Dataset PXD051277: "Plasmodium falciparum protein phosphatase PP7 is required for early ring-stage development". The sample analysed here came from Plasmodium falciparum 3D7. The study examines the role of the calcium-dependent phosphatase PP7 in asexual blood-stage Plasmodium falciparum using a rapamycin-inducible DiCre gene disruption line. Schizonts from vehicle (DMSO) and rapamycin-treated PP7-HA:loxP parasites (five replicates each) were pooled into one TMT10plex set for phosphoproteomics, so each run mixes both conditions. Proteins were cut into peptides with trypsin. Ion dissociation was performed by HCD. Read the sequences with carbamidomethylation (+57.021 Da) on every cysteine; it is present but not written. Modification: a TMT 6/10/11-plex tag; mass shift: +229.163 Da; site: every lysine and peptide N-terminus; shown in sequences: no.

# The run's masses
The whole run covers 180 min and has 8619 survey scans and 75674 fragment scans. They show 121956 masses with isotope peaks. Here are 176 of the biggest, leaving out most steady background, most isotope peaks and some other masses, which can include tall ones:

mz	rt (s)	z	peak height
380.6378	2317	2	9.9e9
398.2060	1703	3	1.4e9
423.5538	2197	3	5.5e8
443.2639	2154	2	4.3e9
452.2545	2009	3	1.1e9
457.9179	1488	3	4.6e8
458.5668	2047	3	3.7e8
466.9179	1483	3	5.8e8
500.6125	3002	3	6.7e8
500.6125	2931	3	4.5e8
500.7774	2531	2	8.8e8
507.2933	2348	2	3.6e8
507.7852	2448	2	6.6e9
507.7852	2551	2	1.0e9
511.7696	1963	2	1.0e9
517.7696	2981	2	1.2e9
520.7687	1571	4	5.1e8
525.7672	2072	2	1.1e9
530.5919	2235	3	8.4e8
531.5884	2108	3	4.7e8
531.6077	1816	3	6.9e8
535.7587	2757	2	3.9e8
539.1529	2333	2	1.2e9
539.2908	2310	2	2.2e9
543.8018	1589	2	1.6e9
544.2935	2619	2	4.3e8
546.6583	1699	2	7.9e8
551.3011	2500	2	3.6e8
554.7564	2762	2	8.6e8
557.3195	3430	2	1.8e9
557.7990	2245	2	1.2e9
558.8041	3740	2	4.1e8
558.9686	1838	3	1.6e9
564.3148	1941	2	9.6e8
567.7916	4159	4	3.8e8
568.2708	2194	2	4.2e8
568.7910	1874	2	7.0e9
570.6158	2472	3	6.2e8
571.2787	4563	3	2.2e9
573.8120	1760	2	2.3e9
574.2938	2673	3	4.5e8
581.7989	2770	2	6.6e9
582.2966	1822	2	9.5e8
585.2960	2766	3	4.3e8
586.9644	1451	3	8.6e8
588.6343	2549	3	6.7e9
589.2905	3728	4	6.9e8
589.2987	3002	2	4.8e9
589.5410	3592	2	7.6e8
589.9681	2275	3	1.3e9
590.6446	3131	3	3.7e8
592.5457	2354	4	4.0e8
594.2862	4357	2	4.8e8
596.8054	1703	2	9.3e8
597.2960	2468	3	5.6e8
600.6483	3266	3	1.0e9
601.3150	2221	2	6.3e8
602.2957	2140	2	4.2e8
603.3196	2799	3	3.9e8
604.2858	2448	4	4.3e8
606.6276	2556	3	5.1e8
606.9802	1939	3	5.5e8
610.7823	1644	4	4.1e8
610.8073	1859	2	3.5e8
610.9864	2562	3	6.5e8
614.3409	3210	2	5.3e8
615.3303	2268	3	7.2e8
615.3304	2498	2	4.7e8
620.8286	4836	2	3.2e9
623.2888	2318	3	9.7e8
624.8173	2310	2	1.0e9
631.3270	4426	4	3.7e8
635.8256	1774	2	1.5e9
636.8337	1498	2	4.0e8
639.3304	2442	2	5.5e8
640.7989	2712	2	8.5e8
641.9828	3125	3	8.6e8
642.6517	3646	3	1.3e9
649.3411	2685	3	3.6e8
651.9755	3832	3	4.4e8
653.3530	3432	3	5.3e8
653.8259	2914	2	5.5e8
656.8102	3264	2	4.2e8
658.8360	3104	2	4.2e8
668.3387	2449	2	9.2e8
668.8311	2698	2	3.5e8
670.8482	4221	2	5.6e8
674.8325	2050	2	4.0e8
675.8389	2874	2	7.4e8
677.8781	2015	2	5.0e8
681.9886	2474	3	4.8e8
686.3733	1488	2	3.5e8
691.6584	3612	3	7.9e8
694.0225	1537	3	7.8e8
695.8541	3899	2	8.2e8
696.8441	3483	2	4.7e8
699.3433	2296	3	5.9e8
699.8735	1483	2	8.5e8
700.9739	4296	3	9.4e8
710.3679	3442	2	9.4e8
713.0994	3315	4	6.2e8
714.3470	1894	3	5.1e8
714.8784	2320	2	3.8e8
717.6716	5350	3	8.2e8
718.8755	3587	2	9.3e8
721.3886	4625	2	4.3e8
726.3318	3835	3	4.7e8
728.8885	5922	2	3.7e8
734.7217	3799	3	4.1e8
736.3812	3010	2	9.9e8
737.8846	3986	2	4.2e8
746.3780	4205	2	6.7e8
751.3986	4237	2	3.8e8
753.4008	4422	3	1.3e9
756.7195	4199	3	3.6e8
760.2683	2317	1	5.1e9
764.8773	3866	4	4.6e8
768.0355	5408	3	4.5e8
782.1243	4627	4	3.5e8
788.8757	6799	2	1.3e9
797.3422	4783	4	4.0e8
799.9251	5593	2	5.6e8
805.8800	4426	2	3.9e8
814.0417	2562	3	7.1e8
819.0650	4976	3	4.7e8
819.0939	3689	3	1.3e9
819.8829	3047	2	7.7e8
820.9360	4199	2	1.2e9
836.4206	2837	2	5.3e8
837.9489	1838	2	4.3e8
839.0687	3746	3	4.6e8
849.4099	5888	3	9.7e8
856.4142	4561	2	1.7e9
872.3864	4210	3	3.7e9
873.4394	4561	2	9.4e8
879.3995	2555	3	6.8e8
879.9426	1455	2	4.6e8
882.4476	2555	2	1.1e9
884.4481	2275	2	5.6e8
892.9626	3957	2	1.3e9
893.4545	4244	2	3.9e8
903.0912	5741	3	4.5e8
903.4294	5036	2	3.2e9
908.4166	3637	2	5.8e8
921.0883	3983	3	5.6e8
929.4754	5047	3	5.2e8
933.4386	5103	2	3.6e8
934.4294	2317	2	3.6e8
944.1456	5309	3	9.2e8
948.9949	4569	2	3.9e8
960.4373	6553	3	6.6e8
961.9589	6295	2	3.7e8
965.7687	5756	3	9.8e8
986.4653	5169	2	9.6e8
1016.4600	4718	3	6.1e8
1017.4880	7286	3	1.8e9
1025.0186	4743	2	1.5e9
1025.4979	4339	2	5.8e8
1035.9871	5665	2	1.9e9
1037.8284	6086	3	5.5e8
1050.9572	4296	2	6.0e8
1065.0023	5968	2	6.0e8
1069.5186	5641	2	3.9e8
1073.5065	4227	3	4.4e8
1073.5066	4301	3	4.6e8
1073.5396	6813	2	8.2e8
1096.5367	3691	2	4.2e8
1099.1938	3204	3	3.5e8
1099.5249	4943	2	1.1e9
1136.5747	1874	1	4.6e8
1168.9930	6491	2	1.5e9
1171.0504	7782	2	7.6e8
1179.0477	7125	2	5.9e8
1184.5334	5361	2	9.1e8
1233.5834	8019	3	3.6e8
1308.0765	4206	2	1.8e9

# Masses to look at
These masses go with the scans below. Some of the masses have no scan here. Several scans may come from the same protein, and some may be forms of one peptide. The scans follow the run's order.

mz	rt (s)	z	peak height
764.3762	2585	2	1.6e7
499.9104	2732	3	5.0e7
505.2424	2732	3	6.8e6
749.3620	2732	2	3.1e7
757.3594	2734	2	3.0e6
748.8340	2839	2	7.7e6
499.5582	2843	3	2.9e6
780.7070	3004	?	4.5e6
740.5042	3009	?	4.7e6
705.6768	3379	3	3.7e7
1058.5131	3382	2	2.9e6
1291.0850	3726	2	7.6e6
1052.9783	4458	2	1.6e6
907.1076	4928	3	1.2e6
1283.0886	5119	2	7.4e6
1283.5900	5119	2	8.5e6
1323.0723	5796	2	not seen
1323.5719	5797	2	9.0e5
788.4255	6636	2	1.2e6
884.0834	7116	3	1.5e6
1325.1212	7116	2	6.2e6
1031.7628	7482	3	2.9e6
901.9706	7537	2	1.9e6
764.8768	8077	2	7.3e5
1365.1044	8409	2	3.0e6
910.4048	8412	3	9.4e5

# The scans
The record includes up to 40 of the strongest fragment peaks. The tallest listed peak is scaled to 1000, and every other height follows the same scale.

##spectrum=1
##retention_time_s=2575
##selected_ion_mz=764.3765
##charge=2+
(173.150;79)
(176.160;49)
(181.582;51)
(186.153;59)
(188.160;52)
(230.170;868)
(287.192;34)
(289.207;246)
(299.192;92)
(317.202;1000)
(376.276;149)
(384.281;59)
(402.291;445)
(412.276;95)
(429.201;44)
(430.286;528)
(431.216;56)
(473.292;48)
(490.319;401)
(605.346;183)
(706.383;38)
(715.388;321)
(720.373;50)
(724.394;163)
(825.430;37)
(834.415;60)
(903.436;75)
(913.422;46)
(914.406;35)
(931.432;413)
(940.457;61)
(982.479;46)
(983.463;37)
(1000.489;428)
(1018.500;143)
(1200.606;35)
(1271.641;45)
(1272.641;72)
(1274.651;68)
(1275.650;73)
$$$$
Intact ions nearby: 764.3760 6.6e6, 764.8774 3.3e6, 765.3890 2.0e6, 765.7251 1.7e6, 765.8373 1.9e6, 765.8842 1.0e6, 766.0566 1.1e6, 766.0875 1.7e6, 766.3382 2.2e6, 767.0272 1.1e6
Possible peptides:
1. SIPS(+79.97)NDDNK, 99%
Protein: Uncharacterized protein (PF3D7_1457900, Q8IKQ1)
Annotation: 376.276 is y1+ | 490.319 is y2+ | 605.346 is y3+ | 720.373 is y4+ | 834.415 is y5+ | 317.202 is b1+ | 430.286 is b2+ | 473.292 is y2-NH3+ | 903.436 is y6-H3PO4+ | 1000.489 is y7-H3PO4+ | 412.276 is b2-H2O+ | 825.430 is b6-H3PO4+ | 940.457 is b7-H3PO4+ | 289.207 is a1+ | 402.291 is a2+ | 715.388 is parent-H3PO4++ | 230.170 is intact tag

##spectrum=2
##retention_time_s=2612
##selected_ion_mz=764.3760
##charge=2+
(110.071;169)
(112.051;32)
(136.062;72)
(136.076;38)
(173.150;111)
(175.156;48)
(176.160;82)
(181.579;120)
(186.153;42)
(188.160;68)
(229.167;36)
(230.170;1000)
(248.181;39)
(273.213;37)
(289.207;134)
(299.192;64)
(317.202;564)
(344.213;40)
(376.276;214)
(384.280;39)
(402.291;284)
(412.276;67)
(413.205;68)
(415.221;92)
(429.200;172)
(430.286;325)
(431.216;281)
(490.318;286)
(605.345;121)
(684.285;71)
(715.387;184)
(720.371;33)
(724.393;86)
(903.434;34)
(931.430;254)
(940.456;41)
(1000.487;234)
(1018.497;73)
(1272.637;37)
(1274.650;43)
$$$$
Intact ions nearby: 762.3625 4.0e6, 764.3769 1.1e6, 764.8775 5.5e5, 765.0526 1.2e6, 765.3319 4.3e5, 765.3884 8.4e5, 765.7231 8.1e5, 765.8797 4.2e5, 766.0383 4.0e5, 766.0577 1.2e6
The same precursor as scan 1. The peaks in common include that scan's b1+, b2+, y1+, y2+, y3+ and y4+.
Possible peptides:
1. SIPS(+79.97)NDDNK, 99%
Protein: Uncharacterized protein (PF3D7_1457900, Q8IKQ1)
Annotation: 376.276 is y1+ | 490.318 is y2+ | 605.345 is y3+ | 720.371 is y4+ | 317.202 is b1+ | 430.286 is b2+ | 903.434 is y6-H3PO4+ | 1000.487 is y7-H3PO4+ | 412.276 is b2-H2O+ | 940.456 is b7-H3PO4+ | 289.207 is a1+ | 402.291 is a2+ | 715.387 is parent-H3PO4++ | 230.170 is intact tag

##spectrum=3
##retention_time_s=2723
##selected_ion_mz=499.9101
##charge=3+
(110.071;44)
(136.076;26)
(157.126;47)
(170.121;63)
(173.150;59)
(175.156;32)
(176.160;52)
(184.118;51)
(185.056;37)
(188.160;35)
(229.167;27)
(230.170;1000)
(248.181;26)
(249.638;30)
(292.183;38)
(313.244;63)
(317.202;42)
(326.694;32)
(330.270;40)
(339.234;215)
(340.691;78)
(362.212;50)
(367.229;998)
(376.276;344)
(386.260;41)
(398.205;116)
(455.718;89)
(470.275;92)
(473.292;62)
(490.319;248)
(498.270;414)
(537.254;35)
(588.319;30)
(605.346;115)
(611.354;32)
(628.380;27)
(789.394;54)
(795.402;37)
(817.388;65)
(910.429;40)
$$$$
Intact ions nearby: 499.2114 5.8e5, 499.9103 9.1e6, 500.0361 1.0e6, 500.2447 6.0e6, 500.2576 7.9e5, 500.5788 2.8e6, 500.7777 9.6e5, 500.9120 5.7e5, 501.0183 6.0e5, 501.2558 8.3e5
Possible peptides:
1. HMLS(+79.97)DDNK, 99%
Protein: Uncharacterized protein (PF3D7_1457900, Q8IKQ1)
Annotation: 376.276 is y1+ | 490.319 is y2+ | 605.346 is y3+ | 367.229 is b1+ | 184.118 is b1++ | 498.270 is b2+ | 249.638 is b2++ | 611.354 is b3+ | 473.292 is y2-NH3+ | 588.319 is y3-NH3+ | 789.394 is y5-H3PO4+ | 340.691 is b4-H3PO4++ | 795.402 is b5-H3PO4+ | 398.205 is b5-H3PO4++ | 910.429 is b6-H3PO4+ | 455.718 is b6-H3PO4++ | 339.234 is a1+ | 470.275 is a2+ | 110.071 is imm H | 230.170 is intact tag

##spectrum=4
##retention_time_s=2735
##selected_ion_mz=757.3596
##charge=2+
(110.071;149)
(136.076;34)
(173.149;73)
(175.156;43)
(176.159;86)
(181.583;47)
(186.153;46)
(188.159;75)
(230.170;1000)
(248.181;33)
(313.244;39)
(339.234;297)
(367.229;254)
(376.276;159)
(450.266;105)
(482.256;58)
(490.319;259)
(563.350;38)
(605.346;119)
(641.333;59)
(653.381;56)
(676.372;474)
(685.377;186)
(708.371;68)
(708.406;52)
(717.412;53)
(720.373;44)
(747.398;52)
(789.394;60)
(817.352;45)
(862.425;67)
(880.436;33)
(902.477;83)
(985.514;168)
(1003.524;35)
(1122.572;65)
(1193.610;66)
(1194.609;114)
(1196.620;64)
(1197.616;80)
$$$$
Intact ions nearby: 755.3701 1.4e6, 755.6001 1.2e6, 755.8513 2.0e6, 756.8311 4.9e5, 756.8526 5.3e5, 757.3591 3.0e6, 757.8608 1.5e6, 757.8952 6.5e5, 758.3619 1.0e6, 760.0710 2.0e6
Relative to scan 3, this peptide measures about 16.00 Da heavier. The peaks in common include scan 3's b1+, y1+, y2+ and y3+.
Possible peptides:
1. HM(+15.99)LS(+79.97)DDNK, 99%
Protein: Uncharacterized protein (PF3D7_1457900, Q8IKQ1)
Annotation: 376.276 is y1+ | 490.319 is y2+ | 605.346 is y3+ | 720.373 is y4+ | 367.229 is b1+ | 789.394 is y5-H3PO4+ | 902.477 is y6-H3PO4+ | 450.266 is b2-CH4SO+ | 563.350 is b3-CH4SO+ | 339.234 is a1+ | 708.371 is parent-H3PO4++ | 110.071 is imm H | 230.170 is intact tag

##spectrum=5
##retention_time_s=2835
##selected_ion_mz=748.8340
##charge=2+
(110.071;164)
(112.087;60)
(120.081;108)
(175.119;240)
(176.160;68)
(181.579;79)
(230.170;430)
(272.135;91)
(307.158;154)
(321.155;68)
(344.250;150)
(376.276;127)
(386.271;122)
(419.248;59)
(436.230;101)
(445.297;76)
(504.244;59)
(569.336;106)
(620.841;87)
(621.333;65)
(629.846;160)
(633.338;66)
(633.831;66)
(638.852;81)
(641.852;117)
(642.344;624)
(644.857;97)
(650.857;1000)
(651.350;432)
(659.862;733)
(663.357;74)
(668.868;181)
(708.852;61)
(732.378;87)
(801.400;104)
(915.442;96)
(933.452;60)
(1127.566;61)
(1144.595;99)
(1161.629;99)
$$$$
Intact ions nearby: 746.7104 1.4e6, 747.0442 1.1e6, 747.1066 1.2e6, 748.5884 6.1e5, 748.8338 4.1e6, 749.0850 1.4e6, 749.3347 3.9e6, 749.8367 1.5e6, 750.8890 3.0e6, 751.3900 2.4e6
Possible peptides:
1. RNS(+79.97)S(+79.97)NIFNR, 90%
Protein: Uncharacterized protein (PF3D7_1457900, Q8IKQ1)
Annotation: 175.119 is y1+ | 436.230 is y3+ | 663.357 is y5+ | 386.271 is b1+ | 272.135 is y2-NH3+ | 732.378 is y6-H3PO4+ | 569.336 is b3-H3PO4+ | 112.087 is imm R-NH3 | 120.081 is imm F | 230.170 is intact tag

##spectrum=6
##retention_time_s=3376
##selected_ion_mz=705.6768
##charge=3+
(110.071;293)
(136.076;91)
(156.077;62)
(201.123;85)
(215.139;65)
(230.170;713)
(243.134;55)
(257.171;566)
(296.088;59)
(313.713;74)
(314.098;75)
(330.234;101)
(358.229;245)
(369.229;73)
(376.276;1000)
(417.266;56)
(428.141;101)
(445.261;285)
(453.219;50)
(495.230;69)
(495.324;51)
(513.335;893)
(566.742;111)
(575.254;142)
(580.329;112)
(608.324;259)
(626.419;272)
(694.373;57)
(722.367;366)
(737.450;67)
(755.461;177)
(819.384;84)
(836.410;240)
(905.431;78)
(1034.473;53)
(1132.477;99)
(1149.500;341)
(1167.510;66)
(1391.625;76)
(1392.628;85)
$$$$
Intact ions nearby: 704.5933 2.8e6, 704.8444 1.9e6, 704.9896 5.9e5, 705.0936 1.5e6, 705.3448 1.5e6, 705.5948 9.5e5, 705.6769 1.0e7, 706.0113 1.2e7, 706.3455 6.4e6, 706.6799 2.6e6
Possible peptides:
1. QSYNNS(+79.97)EDIEIHK, 99%
Protein: Uncharacterized protein (PF3D7_1457900, Q8IKQ1)
Annotation: 376.276 is y1+ | 513.335 is y2+ | 257.171 is y2++ | 626.419 is y3+ | 313.713 is y3++ | 755.461 is y4+ | 358.229 is b1+ | 445.261 is b2+ | 608.324 is b3+ | 722.367 is b4+ | 836.410 is b5+ | 495.324 is y2-H2O+ | 737.450 is y4-H2O+ | 369.229 is y4-H2O++ | 819.384 is b5-NH3+ | 905.431 is b6-H3PO4+ | 1034.473 is b7-H3PO4+ | 1149.500 is b8-H3PO4+ | 1391.625 is b10-H3PO4+ | 330.234 is a1+ | 417.266 is a2+ | 580.329 is a3+ | 694.373 is a4+ | 215.139 is internal IE-CO | 243.134 is internal IE | 110.071 is imm H | 136.076 is imm Y | 230.170 is intact tag | 1392.628 is b10-H3PO4+ isotope

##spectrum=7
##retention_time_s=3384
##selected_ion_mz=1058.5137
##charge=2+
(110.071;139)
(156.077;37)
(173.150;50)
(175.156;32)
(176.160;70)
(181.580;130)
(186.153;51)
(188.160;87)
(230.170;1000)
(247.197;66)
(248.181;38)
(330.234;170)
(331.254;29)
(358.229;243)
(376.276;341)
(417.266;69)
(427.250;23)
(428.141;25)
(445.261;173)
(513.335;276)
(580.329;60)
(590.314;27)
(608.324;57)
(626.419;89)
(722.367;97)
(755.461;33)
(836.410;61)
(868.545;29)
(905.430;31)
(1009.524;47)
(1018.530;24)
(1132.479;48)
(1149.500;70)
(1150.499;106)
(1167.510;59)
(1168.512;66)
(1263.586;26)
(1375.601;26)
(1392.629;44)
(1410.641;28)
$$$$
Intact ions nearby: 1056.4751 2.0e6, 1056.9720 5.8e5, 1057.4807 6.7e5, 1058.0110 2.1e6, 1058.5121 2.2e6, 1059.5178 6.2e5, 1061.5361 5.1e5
Possible peptides:
1. QSYNNS(+79.97)EDIEIHK isolated at M+1, 99%
Protein: Uncharacterized protein (PF3D7_1457900, Q8IKQ1)
Annotation: 376.276 is y1+ | 513.335 is y2+ | 626.419 is y3+ | 755.461 is y4+ | 868.545 is y5+ | 358.229 is b1+ | 445.261 is b2+ | 608.324 is b3+ | 722.367 is b4+ | 836.410 is b5+ | 427.250 is b2-H2O+ | 590.314 is b3-H2O+ | 905.430 is b6-H3PO4+ | 1149.500 is b8-H3PO4+ | 330.234 is a1+ | 417.266 is a2+ | 580.329 is a3+ | 110.071 is imm H | 230.170 is intact tag | 1150.499 is b8-H3PO4+ isotope

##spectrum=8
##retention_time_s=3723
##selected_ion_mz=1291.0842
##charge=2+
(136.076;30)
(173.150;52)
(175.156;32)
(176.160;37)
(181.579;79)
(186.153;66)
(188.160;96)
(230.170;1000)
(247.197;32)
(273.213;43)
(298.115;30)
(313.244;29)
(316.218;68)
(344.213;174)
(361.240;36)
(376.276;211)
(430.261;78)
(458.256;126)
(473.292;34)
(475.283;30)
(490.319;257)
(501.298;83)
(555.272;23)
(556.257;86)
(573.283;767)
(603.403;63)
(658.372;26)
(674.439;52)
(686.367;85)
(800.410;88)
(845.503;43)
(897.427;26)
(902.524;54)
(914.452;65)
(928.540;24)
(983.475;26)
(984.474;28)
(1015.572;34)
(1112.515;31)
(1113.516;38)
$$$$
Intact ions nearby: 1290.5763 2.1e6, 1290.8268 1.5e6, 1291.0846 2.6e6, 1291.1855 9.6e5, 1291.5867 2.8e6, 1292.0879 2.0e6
Possible peptides:
1. NNDINNSEY(+79.97)ESM(+15.99)GNAINK, 40%
2. NNDINNSEYES(+79.97)M(+15.99)GNAINK, 30%
3. NNDINNS(+79.97)EYESM(+15.99)GNAINK, 25%
Too few site-determining ions to place the modification firmly.
Protein: Uncharacterized protein (PF3D7_1457900, Q8IKQ1)
Annotation, assuming the first: 376.276 is y1+ | 490.319 is y2+ | 603.403 is y3+ | 674.439 is y4+ | 845.503 is y6+ | 344.213 is b1+ | 458.256 is b2+ | 573.283 is b3+ | 686.367 is b4+ | 800.410 is b5+ | 914.452 is b6+ | 473.292 is y2-NH3+ | 928.540 is y7-CH4SO+ | 1015.572 is y8-CH4SO+ | 555.272 is b3-H2O+ | 556.257 is b3-NH3+ | 897.427 is b6-NH3+ | 983.475 is b7-H2O+ | 1112.515 is b8-H2O+ | 316.218 is a1+ | 430.261 is a2+ | 658.372 is a4+ | 136.076 is imm Y | 230.170 is intact tag | 984.474 is b7-H2O+ isotope | 1113.516 is b8-H2O+ isotope

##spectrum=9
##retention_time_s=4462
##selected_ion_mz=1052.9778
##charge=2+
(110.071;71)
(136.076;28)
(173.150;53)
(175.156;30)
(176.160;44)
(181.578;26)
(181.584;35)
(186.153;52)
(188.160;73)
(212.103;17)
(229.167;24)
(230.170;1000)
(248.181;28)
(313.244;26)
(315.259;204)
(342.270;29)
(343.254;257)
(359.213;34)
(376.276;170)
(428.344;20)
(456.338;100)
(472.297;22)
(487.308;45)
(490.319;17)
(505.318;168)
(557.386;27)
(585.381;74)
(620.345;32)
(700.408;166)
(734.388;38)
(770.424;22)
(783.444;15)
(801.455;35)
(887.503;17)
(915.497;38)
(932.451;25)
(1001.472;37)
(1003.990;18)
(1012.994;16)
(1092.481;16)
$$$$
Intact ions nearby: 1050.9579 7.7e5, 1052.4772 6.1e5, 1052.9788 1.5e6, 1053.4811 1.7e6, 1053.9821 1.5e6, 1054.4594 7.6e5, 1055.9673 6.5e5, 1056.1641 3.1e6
Possible peptides:
1. ILEDTNCS(+79.97)ENDEK, 99%
Protein: Uncharacterized protein (PF3D7_1457900, Q8IKQ1)
Annotation: 376.276 is y1+ | 505.318 is y2+ | 620.345 is y3+ | 734.388 is y4+ | 343.254 is b1+ | 456.338 is b2+ | 585.381 is b3+ | 700.408 is b4+ | 801.455 is b5+ | 915.497 is b6+ | 487.308 is y2-H2O+ | 932.451 is y6-H3PO4+ | 1092.481 is y7-H3PO4+ | 783.444 is b5-H2O+ | 315.259 is a1+ | 428.344 is a2+ | 557.386 is a3+ | 887.503 is a6+ | 1003.990 is parent-H3PO4++ | 230.170 is intact tag

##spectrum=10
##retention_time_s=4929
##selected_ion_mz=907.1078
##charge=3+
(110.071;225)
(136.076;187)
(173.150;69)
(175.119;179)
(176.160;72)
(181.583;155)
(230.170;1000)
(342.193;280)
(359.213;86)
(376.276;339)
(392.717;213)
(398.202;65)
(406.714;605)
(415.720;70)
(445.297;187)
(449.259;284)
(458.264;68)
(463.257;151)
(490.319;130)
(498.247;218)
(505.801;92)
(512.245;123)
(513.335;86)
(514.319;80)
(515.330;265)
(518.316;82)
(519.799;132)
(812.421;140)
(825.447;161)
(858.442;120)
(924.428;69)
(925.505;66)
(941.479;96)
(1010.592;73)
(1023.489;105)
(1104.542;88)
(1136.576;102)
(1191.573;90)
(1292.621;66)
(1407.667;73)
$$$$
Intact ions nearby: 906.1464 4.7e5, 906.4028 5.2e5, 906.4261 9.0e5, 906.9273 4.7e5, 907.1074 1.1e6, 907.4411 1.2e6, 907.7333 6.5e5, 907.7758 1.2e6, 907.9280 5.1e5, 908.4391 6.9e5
Possible peptides:
1. RNNS(+79.97)EIILNTSYNNM(+15.99)DNIIR, 90%
Protein: Uncharacterized protein (PF3D7_1457900, Q8IKQ1)
Annotation: 175.119 is y1+ | 515.330 is y4+ | 1023.489 is b6+ | 512.245 is b6++ | 1136.576 is b7+ | 941.479 is y8-CH4SO+ | 1104.542 is y9-CH4SO+ | 1191.573 is y10-CH4SO+ | 1292.621 is y11-CH4SO+ | 342.193 is b4-H3PO4++ | 812.421 is b5-H3PO4+ | 406.714 is b5-H3PO4++ | 925.505 is b6-H3PO4+ | 463.257 is b6-H3PO4++ | 519.799 is b7-H3PO4++ | 136.076 is imm Y | 230.170 is intact tag

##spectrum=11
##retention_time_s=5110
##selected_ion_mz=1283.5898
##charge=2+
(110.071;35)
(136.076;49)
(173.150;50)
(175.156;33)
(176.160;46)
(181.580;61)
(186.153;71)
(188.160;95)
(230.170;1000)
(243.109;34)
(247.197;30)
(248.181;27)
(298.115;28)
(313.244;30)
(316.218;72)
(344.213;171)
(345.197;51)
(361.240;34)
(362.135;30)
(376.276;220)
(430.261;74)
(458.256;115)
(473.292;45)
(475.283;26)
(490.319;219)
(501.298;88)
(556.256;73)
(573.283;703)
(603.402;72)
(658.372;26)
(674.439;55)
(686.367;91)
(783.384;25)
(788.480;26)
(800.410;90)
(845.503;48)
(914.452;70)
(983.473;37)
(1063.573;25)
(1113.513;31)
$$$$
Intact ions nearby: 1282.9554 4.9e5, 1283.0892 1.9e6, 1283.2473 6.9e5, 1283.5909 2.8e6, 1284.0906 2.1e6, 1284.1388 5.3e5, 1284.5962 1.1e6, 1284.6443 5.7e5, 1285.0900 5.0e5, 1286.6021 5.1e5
Possible peptides:
1. NNDINNSEY(+79.97)ESMGNAINK isolated at M+1, 50%
2. NNDINNS(+79.97)EYESMGNAINK isolated at M+1, 45%
Too few site-determining ions to place the modification firmly.
Protein: Uncharacterized protein (PF3D7_1457900, Q8IKQ1)
Annotation, assuming the first: 376.276 is y1+ | 490.319 is y2+ | 603.402 is y3+ | 674.439 is y4+ | 788.480 is y5+ | 845.503 is y6+ | 1063.573 is y8+ | 344.213 is b1+ | 458.256 is b2+ | 573.283 is b3+ | 686.367 is b4+ | 800.410 is b5+ | 914.452 is b6+ | 473.292 is y2-NH3+ | 556.256 is b3-NH3+ | 783.384 is b5-NH3+ | 983.473 is b7-H2O+ | 316.218 is a1+ | 430.261 is a2+ | 658.372 is a4+ | 243.109 is internal GNA | 136.076 is imm Y | 230.170 is intact tag

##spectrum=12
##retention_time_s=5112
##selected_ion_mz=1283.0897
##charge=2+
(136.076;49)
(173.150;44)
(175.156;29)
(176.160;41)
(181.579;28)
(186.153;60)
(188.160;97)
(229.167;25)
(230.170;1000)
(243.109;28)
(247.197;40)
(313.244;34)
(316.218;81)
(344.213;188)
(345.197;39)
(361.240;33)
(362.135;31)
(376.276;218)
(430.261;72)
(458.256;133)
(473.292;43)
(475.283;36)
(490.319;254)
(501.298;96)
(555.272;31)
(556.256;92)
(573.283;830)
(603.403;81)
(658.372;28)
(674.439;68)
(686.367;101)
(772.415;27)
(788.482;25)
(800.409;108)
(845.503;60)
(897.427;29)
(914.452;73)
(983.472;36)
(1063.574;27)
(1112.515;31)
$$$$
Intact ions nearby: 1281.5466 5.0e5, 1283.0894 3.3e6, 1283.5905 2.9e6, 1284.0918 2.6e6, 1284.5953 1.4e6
Possible peptides:
1. NNDINNS(+79.97)EYESMGNAINK, 65%
2. NNDINNSEY(+79.97)ESMGNAINK, 30%
Too few site-determining ions to place the modification firmly.
Protein: Uncharacterized protein (PF3D7_1457900, Q8IKQ1)
Annotation, assuming the first: 376.276 is y1+ | 490.319 is y2+ | 603.403 is y3+ | 674.439 is y4+ | 788.482 is y5+ | 845.503 is y6+ | 1063.574 is y8+ | 344.213 is b1+ | 458.256 is b2+ | 573.283 is b3+ | 686.367 is b4+ | 800.409 is b5+ | 914.452 is b6+ | 473.292 is y2-NH3+ | 555.272 is b3-H2O+ | 556.256 is b3-NH3+ | 897.427 is b6-NH3+ | 983.472 is b7-H3PO4+ | 1112.515 is b8-H3PO4+ | 316.218 is a1+ | 430.261 is a2+ | 658.372 is a4+ | 772.415 is a5+ | 243.109 is internal GNA | 136.076 is imm Y | 230.170 is intact tag

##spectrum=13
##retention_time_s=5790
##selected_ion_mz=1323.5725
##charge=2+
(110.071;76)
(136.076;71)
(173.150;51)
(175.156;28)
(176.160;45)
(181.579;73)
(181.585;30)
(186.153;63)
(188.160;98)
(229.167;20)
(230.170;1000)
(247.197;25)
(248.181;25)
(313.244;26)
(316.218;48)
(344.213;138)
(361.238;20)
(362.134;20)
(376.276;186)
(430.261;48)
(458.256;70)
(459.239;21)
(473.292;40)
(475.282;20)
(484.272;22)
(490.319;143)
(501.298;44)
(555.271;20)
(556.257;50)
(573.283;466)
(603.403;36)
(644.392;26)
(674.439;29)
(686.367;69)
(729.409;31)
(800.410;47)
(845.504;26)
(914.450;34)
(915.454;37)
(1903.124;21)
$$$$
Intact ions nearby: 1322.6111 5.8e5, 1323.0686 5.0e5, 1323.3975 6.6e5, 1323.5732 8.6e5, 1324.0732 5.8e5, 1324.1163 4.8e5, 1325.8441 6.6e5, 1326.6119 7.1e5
Possible peptides:
1. NNDINNS(+79.97)EYES(+79.97)MGNAINK isolated at M+1, 60%
2. NNDINNSEY(+79.97)ES(+79.97)MGNAINK isolated at M+1, 25%
3. NNDINNS(+79.97)EY(+79.97)ESMGNAINK isolated at M+1, 15%
Too few site-determining ions to place the modification firmly.
Protein: Uncharacterized protein (PF3D7_1457900, Q8IKQ1)
Annotation, assuming the first: 376.276 is y1+ | 490.319 is y2+ | 603.403 is y3+ | 674.439 is y4+ | 845.504 is y6+ | 344.213 is b1+ | 458.256 is b2+ | 573.283 is b3+ | 686.367 is b4+ | 800.410 is b5+ | 914.450 is b6+ | 473.292 is y2-NH3+ | 555.271 is b3-H2O+ | 556.257 is b3-NH3+ | 316.218 is a1+ | 430.261 is a2+ | 136.076 is imm Y | 230.170 is intact tag | 915.454 is b6+ isotope

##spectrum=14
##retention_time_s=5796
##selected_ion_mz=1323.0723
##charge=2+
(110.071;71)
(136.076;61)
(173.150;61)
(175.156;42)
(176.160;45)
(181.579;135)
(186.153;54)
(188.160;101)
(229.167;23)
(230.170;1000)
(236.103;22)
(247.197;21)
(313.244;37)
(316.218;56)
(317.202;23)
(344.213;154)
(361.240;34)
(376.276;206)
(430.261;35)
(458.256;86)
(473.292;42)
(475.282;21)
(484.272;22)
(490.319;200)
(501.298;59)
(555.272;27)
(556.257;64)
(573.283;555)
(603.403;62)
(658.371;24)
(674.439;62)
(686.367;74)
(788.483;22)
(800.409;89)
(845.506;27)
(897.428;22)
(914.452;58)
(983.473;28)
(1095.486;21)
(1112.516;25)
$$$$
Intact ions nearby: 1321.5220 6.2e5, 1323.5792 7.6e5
Possible peptides:
1. NNDINNS(+79.97)EYES(+79.97)MGNAINK, 65%
2. NNDINNS(+79.97)EY(+79.97)ESMGNAINK, 20%
3. NNDINNSEY(+79.97)ES(+79.97)MGNAINK, 15%
Too few site-determining ions to place the modification firmly.
Protein: Uncharacterized protein (PF3D7_1457900, Q8IKQ1)
Annotation, assuming the first: 376.276 is y1+ | 490.319 is y2+ | 603.403 is y3+ | 674.439 is y4+ | 788.483 is y5+ | 845.506 is y6+ | 344.213 is b1+ | 458.256 is b2+ | 573.283 is b3+ | 686.367 is b4+ | 800.409 is b5+ | 914.452 is b6+ | 473.292 is y2-NH3+ | 555.272 is b3-H2O+ | 556.257 is b3-NH3+ | 897.428 is b6-NH3+ | 983.473 is b7-H3PO4+ | 1112.516 is b8-H3PO4+ | 316.218 is a1+ | 430.261 is a2+ | 658.371 is a4+ | 136.076 is imm Y | 230.170 is intact tag

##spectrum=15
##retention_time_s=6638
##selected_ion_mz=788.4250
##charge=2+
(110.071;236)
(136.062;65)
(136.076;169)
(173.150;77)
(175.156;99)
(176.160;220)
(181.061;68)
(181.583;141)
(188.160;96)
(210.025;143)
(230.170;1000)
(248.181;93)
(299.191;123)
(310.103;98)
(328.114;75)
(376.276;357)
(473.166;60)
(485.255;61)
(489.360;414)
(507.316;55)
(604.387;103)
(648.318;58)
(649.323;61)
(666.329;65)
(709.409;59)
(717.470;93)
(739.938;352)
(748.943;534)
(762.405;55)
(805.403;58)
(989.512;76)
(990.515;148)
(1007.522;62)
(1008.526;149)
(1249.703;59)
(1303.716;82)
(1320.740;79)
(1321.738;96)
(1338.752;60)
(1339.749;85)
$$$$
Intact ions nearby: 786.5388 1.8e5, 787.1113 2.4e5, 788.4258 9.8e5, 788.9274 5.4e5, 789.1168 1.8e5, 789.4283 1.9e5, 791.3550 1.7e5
Possible peptides:
1. S(+79.97)GEYILDIK, 99%
Protein: Uncharacterized protein (PF3D7_1457900, Q8IKQ1)
Annotation: 376.276 is y1+ | 489.360 is y2+ | 604.387 is y3+ | 717.470 is y4+ | 485.255 is b3-H3PO4+ | 648.318 is b4-H3PO4+ | 989.512 is b7-H3PO4+ | 136.076 is imm Y | 230.170 is intact tag

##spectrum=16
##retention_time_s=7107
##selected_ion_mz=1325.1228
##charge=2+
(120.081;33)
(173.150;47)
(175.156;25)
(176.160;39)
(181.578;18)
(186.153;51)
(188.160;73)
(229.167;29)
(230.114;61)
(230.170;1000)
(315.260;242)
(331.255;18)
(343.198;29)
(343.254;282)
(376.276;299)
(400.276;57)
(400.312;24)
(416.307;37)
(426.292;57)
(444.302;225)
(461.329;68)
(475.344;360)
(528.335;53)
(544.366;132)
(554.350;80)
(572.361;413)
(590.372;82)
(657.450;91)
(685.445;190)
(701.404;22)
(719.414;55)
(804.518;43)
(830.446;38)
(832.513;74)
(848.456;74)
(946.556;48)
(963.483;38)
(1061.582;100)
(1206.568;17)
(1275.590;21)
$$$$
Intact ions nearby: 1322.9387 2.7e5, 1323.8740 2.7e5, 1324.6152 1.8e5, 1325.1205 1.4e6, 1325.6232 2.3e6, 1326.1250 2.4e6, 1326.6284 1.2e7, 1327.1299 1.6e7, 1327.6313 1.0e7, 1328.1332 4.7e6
Possible peptides:
1. ITQLFNDTNS(+79.97)NEDEEDVK, 70%
2. ITQLFNDT(+79.97)NSNEDEEDVK, 25%
Too few site-determining ions to place the modification firmly.
Protein: Uncharacterized protein (PF3D7_1457900, Q8IKQ1)
Annotation, assuming the first: 376.276 is y1+ | 475.344 is y2+ | 590.372 is y3+ | 719.414 is y4+ | 848.456 is y5+ | 963.483 is y6+ | 1206.568 is y8+ | 343.254 is b1+ | 444.302 is b2+ | 572.361 is b3+ | 685.445 is b4+ | 832.513 is b5+ | 946.556 is b6+ | 1061.582 is b7+ | 701.404 is y4-H2O+ | 830.446 is y5-H2O+ | 1275.590 is y9-H3PO4+ | 426.292 is b2-H2O+ | 554.350 is b3-H2O+ | 315.260 is a1+ | 416.307 is a2+ | 544.366 is a3+ | 657.450 is a4+ | 804.518 is a5+ | 230.114 is internal TQ | 343.198 is internal TQL | 120.081 is imm F | 230.170 is intact tag

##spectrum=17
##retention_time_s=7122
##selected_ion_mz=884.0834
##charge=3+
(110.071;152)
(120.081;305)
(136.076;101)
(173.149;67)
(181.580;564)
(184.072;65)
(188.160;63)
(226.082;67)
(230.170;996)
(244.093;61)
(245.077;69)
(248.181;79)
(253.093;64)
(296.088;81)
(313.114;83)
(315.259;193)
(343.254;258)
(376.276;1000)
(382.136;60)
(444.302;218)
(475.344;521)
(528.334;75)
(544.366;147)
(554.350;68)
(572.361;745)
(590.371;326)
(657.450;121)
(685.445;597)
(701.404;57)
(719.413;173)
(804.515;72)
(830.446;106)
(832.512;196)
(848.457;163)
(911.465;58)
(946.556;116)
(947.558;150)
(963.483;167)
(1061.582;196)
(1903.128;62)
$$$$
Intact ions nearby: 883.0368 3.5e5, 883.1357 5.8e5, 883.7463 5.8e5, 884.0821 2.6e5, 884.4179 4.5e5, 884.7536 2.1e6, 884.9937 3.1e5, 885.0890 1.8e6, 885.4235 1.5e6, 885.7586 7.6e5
Possible peptides:
1. ITQLFNDTNS(+79.97)NEDEEDVK isolated at M+1, 50%
2. ITQLFNDT(+79.97)NSNEDEEDVK isolated at M+1, 45%
Too few site-determining ions to place the modification firmly.
Protein: Uncharacterized protein (PF3D7_1457900, Q8IKQ1)
Annotation, assuming the first: 376.276 is y1+ | 475.344 is y2+ | 590.371 is y3+ | 719.413 is y4+ | 848.457 is y5+ | 963.483 is y6+ | 343.254 is b1+ | 444.302 is b2+ | 572.361 is b3+ | 685.445 is b4+ | 832.512 is b5+ | 946.556 is b6+ | 1061.582 is b7+ | 701.404 is y4-H2O+ | 830.446 is y5-H2O+ | 554.350 is b3-H2O+ | 315.259 is a1+ | 544.366 is a3+ | 657.450 is a4+ | 804.515 is a5+ | 226.082 is internal NE-H2O | 244.093 is internal NE | 245.077 is internal ED | 120.081 is imm F | 230.170 is intact tag | 947.558 is b6+ isotope

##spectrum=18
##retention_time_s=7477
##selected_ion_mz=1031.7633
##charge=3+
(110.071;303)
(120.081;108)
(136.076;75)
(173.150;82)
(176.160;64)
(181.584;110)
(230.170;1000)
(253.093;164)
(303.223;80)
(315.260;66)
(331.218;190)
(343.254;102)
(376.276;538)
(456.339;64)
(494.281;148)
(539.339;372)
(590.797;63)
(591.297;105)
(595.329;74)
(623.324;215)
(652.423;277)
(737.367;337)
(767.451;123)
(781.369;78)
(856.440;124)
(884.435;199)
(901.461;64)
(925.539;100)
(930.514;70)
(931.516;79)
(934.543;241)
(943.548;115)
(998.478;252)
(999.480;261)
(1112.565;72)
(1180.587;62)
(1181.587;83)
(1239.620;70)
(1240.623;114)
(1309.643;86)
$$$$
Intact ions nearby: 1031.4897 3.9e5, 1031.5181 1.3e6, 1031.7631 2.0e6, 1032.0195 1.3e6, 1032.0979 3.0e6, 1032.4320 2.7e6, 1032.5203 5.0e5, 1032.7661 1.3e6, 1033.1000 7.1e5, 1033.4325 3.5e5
Possible peptides:
1. TYENFNIS(+79.97)QHDS(+79.97)S(+79.97)GNYDIYK, 90%
Protein: Uncharacterized protein (PF3D7_1457900, Q8IKQ1)
Annotation: 376.276 is y1+ | 539.339 is y2+ | 652.423 is y3+ | 767.451 is y4+ | 930.514 is y5+ | 331.218 is b1+ | 494.281 is b2+ | 623.324 is b3+ | 737.367 is b4+ | 884.435 is b5+ | 998.478 is b6+ | 1180.587 is b8-H3PO4+ | 303.223 is a1+ | 595.329 is a3+ | 856.440 is a5+ | 253.093 is internal HD | 110.071 is imm H | 120.081 is imm F | 136.076 is imm Y | 230.170 is intact tag | 931.516 is y5+ isotope | 999.480 is b6+ isotope | 1181.587 is b8-H3PO4+ isotope

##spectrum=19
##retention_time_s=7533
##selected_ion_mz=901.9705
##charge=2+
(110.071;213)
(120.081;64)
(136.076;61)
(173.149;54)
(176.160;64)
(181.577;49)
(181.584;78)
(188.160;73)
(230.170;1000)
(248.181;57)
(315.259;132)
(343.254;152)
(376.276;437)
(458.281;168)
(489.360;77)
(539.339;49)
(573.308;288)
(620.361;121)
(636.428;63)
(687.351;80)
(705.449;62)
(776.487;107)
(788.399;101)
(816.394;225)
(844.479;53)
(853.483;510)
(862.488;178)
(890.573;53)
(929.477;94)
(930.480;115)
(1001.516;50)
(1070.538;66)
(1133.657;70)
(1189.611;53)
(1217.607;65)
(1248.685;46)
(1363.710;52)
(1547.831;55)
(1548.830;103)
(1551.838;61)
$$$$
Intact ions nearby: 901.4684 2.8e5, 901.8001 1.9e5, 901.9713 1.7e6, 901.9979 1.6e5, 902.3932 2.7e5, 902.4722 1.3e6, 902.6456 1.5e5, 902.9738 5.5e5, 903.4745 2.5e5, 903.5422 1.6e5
Possible peptides:
1. IDDNEIAS(+79.97)FIK, 99%
Protein: Hemolysin III (PF3D7_1455400, Q8IKS4)
Annotation: 376.276 is y1+ | 489.360 is y2+ | 636.428 is y3+ | 343.254 is b1+ | 458.281 is b2+ | 573.308 is b3+ | 687.351 is b4+ | 816.394 is b5+ | 929.477 is b6+ | 705.449 is y4-H3PO4+ | 776.487 is y5-H3PO4+ | 315.259 is a1+ | 788.399 is a5+ | 120.081 is imm F | 230.170 is intact tag

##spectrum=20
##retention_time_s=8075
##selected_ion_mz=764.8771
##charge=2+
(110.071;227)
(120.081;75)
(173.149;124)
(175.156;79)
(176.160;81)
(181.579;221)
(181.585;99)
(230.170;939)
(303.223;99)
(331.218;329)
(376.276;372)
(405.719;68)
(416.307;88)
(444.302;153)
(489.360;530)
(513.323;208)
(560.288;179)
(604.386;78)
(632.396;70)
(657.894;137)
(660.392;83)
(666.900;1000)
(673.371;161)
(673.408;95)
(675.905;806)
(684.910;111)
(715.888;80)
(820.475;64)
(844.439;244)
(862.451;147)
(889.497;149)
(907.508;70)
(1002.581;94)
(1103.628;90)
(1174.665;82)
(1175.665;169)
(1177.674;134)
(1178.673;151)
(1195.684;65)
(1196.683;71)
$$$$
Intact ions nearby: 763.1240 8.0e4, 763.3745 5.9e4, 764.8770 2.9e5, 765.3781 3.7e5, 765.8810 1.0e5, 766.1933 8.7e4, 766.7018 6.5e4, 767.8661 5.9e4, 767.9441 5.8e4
Possible peptides:
1. TIS(+79.97)FS(+79.97)DIK, 99%
Protein: Uncharacterized protein (PF3D7_1457900, Q8IKQ1)
Annotation: 376.276 is y1+ | 489.360 is y2+ | 604.386 is y3+ | 331.218 is b1+ | 444.302 is b2+ | 673.408 is y4-H3PO4+ | 820.475 is y5-H3PO4+ | 513.323 is b3-H3PO4+ | 660.392 is b4-H3PO4+ | 303.223 is a1+ | 416.307 is a2+ | 715.888 is parent-H3PO4++ | 120.081 is imm F | 230.170 is intact tag

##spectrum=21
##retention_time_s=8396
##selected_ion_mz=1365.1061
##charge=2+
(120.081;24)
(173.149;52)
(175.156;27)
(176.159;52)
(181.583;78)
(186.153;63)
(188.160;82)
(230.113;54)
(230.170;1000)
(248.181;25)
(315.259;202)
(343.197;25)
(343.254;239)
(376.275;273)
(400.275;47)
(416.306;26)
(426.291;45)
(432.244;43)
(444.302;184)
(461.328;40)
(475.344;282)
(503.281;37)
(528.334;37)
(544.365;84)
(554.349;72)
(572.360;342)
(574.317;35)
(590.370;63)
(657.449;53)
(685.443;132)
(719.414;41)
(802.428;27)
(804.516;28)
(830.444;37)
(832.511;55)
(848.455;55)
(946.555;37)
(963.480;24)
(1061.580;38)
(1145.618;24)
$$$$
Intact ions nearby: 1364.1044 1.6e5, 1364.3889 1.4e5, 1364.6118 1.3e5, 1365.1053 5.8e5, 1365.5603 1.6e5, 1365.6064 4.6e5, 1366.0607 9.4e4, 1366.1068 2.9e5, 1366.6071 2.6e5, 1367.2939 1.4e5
Possible peptides:
1. ITQLFNDT(+79.97)NS(+79.97)NEDEEDVK, 99%
Protein: Uncharacterized protein (PF3D7_1457900, Q8IKQ1)
Annotation: 376.275 is y1+ | 475.344 is y2+ | 590.370 is y3+ | 719.414 is y4+ | 848.455 is y5+ | 963.480 is y6+ | 343.254 is b1+ | 444.302 is b2+ | 572.360 is b3+ | 685.443 is b4+ | 832.511 is b5+ | 946.555 is b6+ | 1061.580 is b7+ | 830.444 is y5-H2O+ | 426.291 is b2-H2O+ | 554.349 is b3-H2O+ | 315.259 is a1+ | 416.306 is a2+ | 544.365 is a3+ | 657.449 is a4+ | 804.516 is a5+ | 230.113 is internal TQ | 343.197 is internal TQL | 120.081 is imm F | 230.170 is intact tag

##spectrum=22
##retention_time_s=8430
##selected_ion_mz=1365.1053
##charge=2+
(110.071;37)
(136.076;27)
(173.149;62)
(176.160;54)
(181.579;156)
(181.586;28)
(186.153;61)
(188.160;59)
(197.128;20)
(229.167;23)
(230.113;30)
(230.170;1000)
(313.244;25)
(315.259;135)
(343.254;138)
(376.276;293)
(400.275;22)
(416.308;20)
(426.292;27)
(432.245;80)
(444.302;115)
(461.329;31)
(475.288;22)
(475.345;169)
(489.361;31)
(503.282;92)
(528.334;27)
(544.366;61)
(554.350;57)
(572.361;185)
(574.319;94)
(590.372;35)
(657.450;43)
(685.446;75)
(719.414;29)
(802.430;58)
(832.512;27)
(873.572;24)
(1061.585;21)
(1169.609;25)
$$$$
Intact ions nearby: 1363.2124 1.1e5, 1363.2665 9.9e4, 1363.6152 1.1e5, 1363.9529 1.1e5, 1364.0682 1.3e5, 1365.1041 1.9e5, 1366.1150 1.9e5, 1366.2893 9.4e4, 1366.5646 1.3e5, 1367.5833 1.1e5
Same precursor as scan 21. Shared peaks include that scan's b3+, b4+, b5+, b7+, y1+, y2+, y3+ and y4+.
Possible peptides:
1. ITQLFNDT(+79.97)NS(+79.97)NEDEEDVK, 99%
Protein: Uncharacterized protein (PF3D7_1457900, Q8IKQ1)
Annotation: 376.276 is y1+ | 475.345 is y2+ | 590.372 is y3+ | 719.414 is y4+ | 343.254 is b1+ | 444.302 is b2+ | 572.361 is b3+ | 685.446 is b4+ | 832.512 is b5+ | 1061.585 is b7+ | 426.292 is b2-H2O+ | 554.350 is b3-H2O+ | 315.259 is a1+ | 416.308 is a2+ | 544.366 is a3+ | 657.450 is a4+ | 230.170 is intact tag

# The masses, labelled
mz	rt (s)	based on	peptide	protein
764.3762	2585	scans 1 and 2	SIPS(+79.97)NDDNK	Uncharacterized protein (Q8IKQ1)
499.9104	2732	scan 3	HMLS(+79.97)DDNK	Uncharacterized protein (Q8IKQ1)
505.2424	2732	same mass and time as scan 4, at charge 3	HM(+15.99)LS(+79.97)DDNK	Uncharacterized protein (Q8IKQ1)
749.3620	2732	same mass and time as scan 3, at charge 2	HMLS(+79.97)DDNK	Uncharacterized protein (Q8IKQ1)
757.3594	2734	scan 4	HM(+15.99)LS(+79.97)DDNK	Uncharacterized protein (Q8IKQ1)
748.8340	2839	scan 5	RNS(+79.97)S(+79.97)NIFNR	Uncharacterized protein (Q8IKQ1)
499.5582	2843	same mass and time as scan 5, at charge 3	RNS(+79.97)S(+79.97)NIFNR	Uncharacterized protein (Q8IKQ1)
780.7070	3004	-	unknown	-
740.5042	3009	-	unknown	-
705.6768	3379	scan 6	QSYNNS(+79.97)EDIEIHK	Uncharacterized protein (Q8IKQ1)
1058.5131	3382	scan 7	QSYNNS(+79.97)EDIEIHK isolated at M+1	Uncharacterized protein (Q8IKQ1)
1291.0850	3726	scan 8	NNDINNSEY(+79.97)ESM(+15.99)GNAINK (site uncertain)	Uncharacterized protein (Q8IKQ1)
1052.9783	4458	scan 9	ILEDTNCS(+79.97)ENDEK	Uncharacterized protein (Q8IKQ1)
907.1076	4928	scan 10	RNNS(+79.97)EIILNTSYNNM(+15.99)DNIIR	Uncharacterized protein (Q8IKQ1)
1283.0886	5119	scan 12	NNDINNS(+79.97)EYESMGNAINK (site uncertain)	Uncharacterized protein (Q8IKQ1)
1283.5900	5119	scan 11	NNDINNSEY(+79.97)ESMGNAINK isolated at M+1 (site uncertain)	Uncharacterized protein (Q8IKQ1)
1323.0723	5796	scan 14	NNDINNS(+79.97)EYES(+79.97)MGNAINK (site uncertain)	Uncharacterized protein (Q8IKQ1)
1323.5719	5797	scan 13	NNDINNS(+79.97)EYES(+79.97)MGNAINK isolated at M+1 (site uncertain)	Uncharacterized protein (Q8IKQ1)
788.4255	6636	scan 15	S(+79.97)GEYILDIK	Uncharacterized protein (Q8IKQ1)
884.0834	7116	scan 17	ITQLFNDTNS(+79.97)NEDEEDVK isolated at M+1 (site uncertain)	Uncharacterized protein (Q8IKQ1)
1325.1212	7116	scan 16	ITQLFNDTNS(+79.97)NEDEEDVK (site uncertain)	Uncharacterized protein (Q8IKQ1)
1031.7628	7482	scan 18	TYENFNIS(+79.97)QHDS(+79.97)S(+79.97)GNYDIYK	Uncharacterized protein (Q8IKQ1)
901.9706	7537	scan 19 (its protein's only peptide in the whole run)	IDDNEIAS(+79.97)FIK	Hemolysin III (Q8IKS4) (rests on one peptide)
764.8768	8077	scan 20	TIS(+79.97)FS(+79.97)DIK	Uncharacterized protein (Q8IKQ1)
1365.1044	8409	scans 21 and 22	ITQLFNDT(+79.97)NS(+79.97)NEDEEDVK	Uncharacterized protein (Q8IKQ1)
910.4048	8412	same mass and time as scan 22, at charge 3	ITQLFNDT(+79.97)NS(+79.97)NEDEEDVK	Uncharacterized protein (Q8IKQ1)

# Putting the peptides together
- Scans 1, 2, 3, 4, 5, 6, 7, 8, 9, 10, 11, 12, 13, 14, 15, 16, 17, 18, 20, 21 and 22: 11 peptides of Uncharacterized protein (PF3D7_1457900, Q8IKQ1). These scans cover residues 189-210, 824-861, 1290-1309, 1774-1782, 2238-2246, 2639-2664, 2819-2831 and 3261-3268 of its 3455 residues.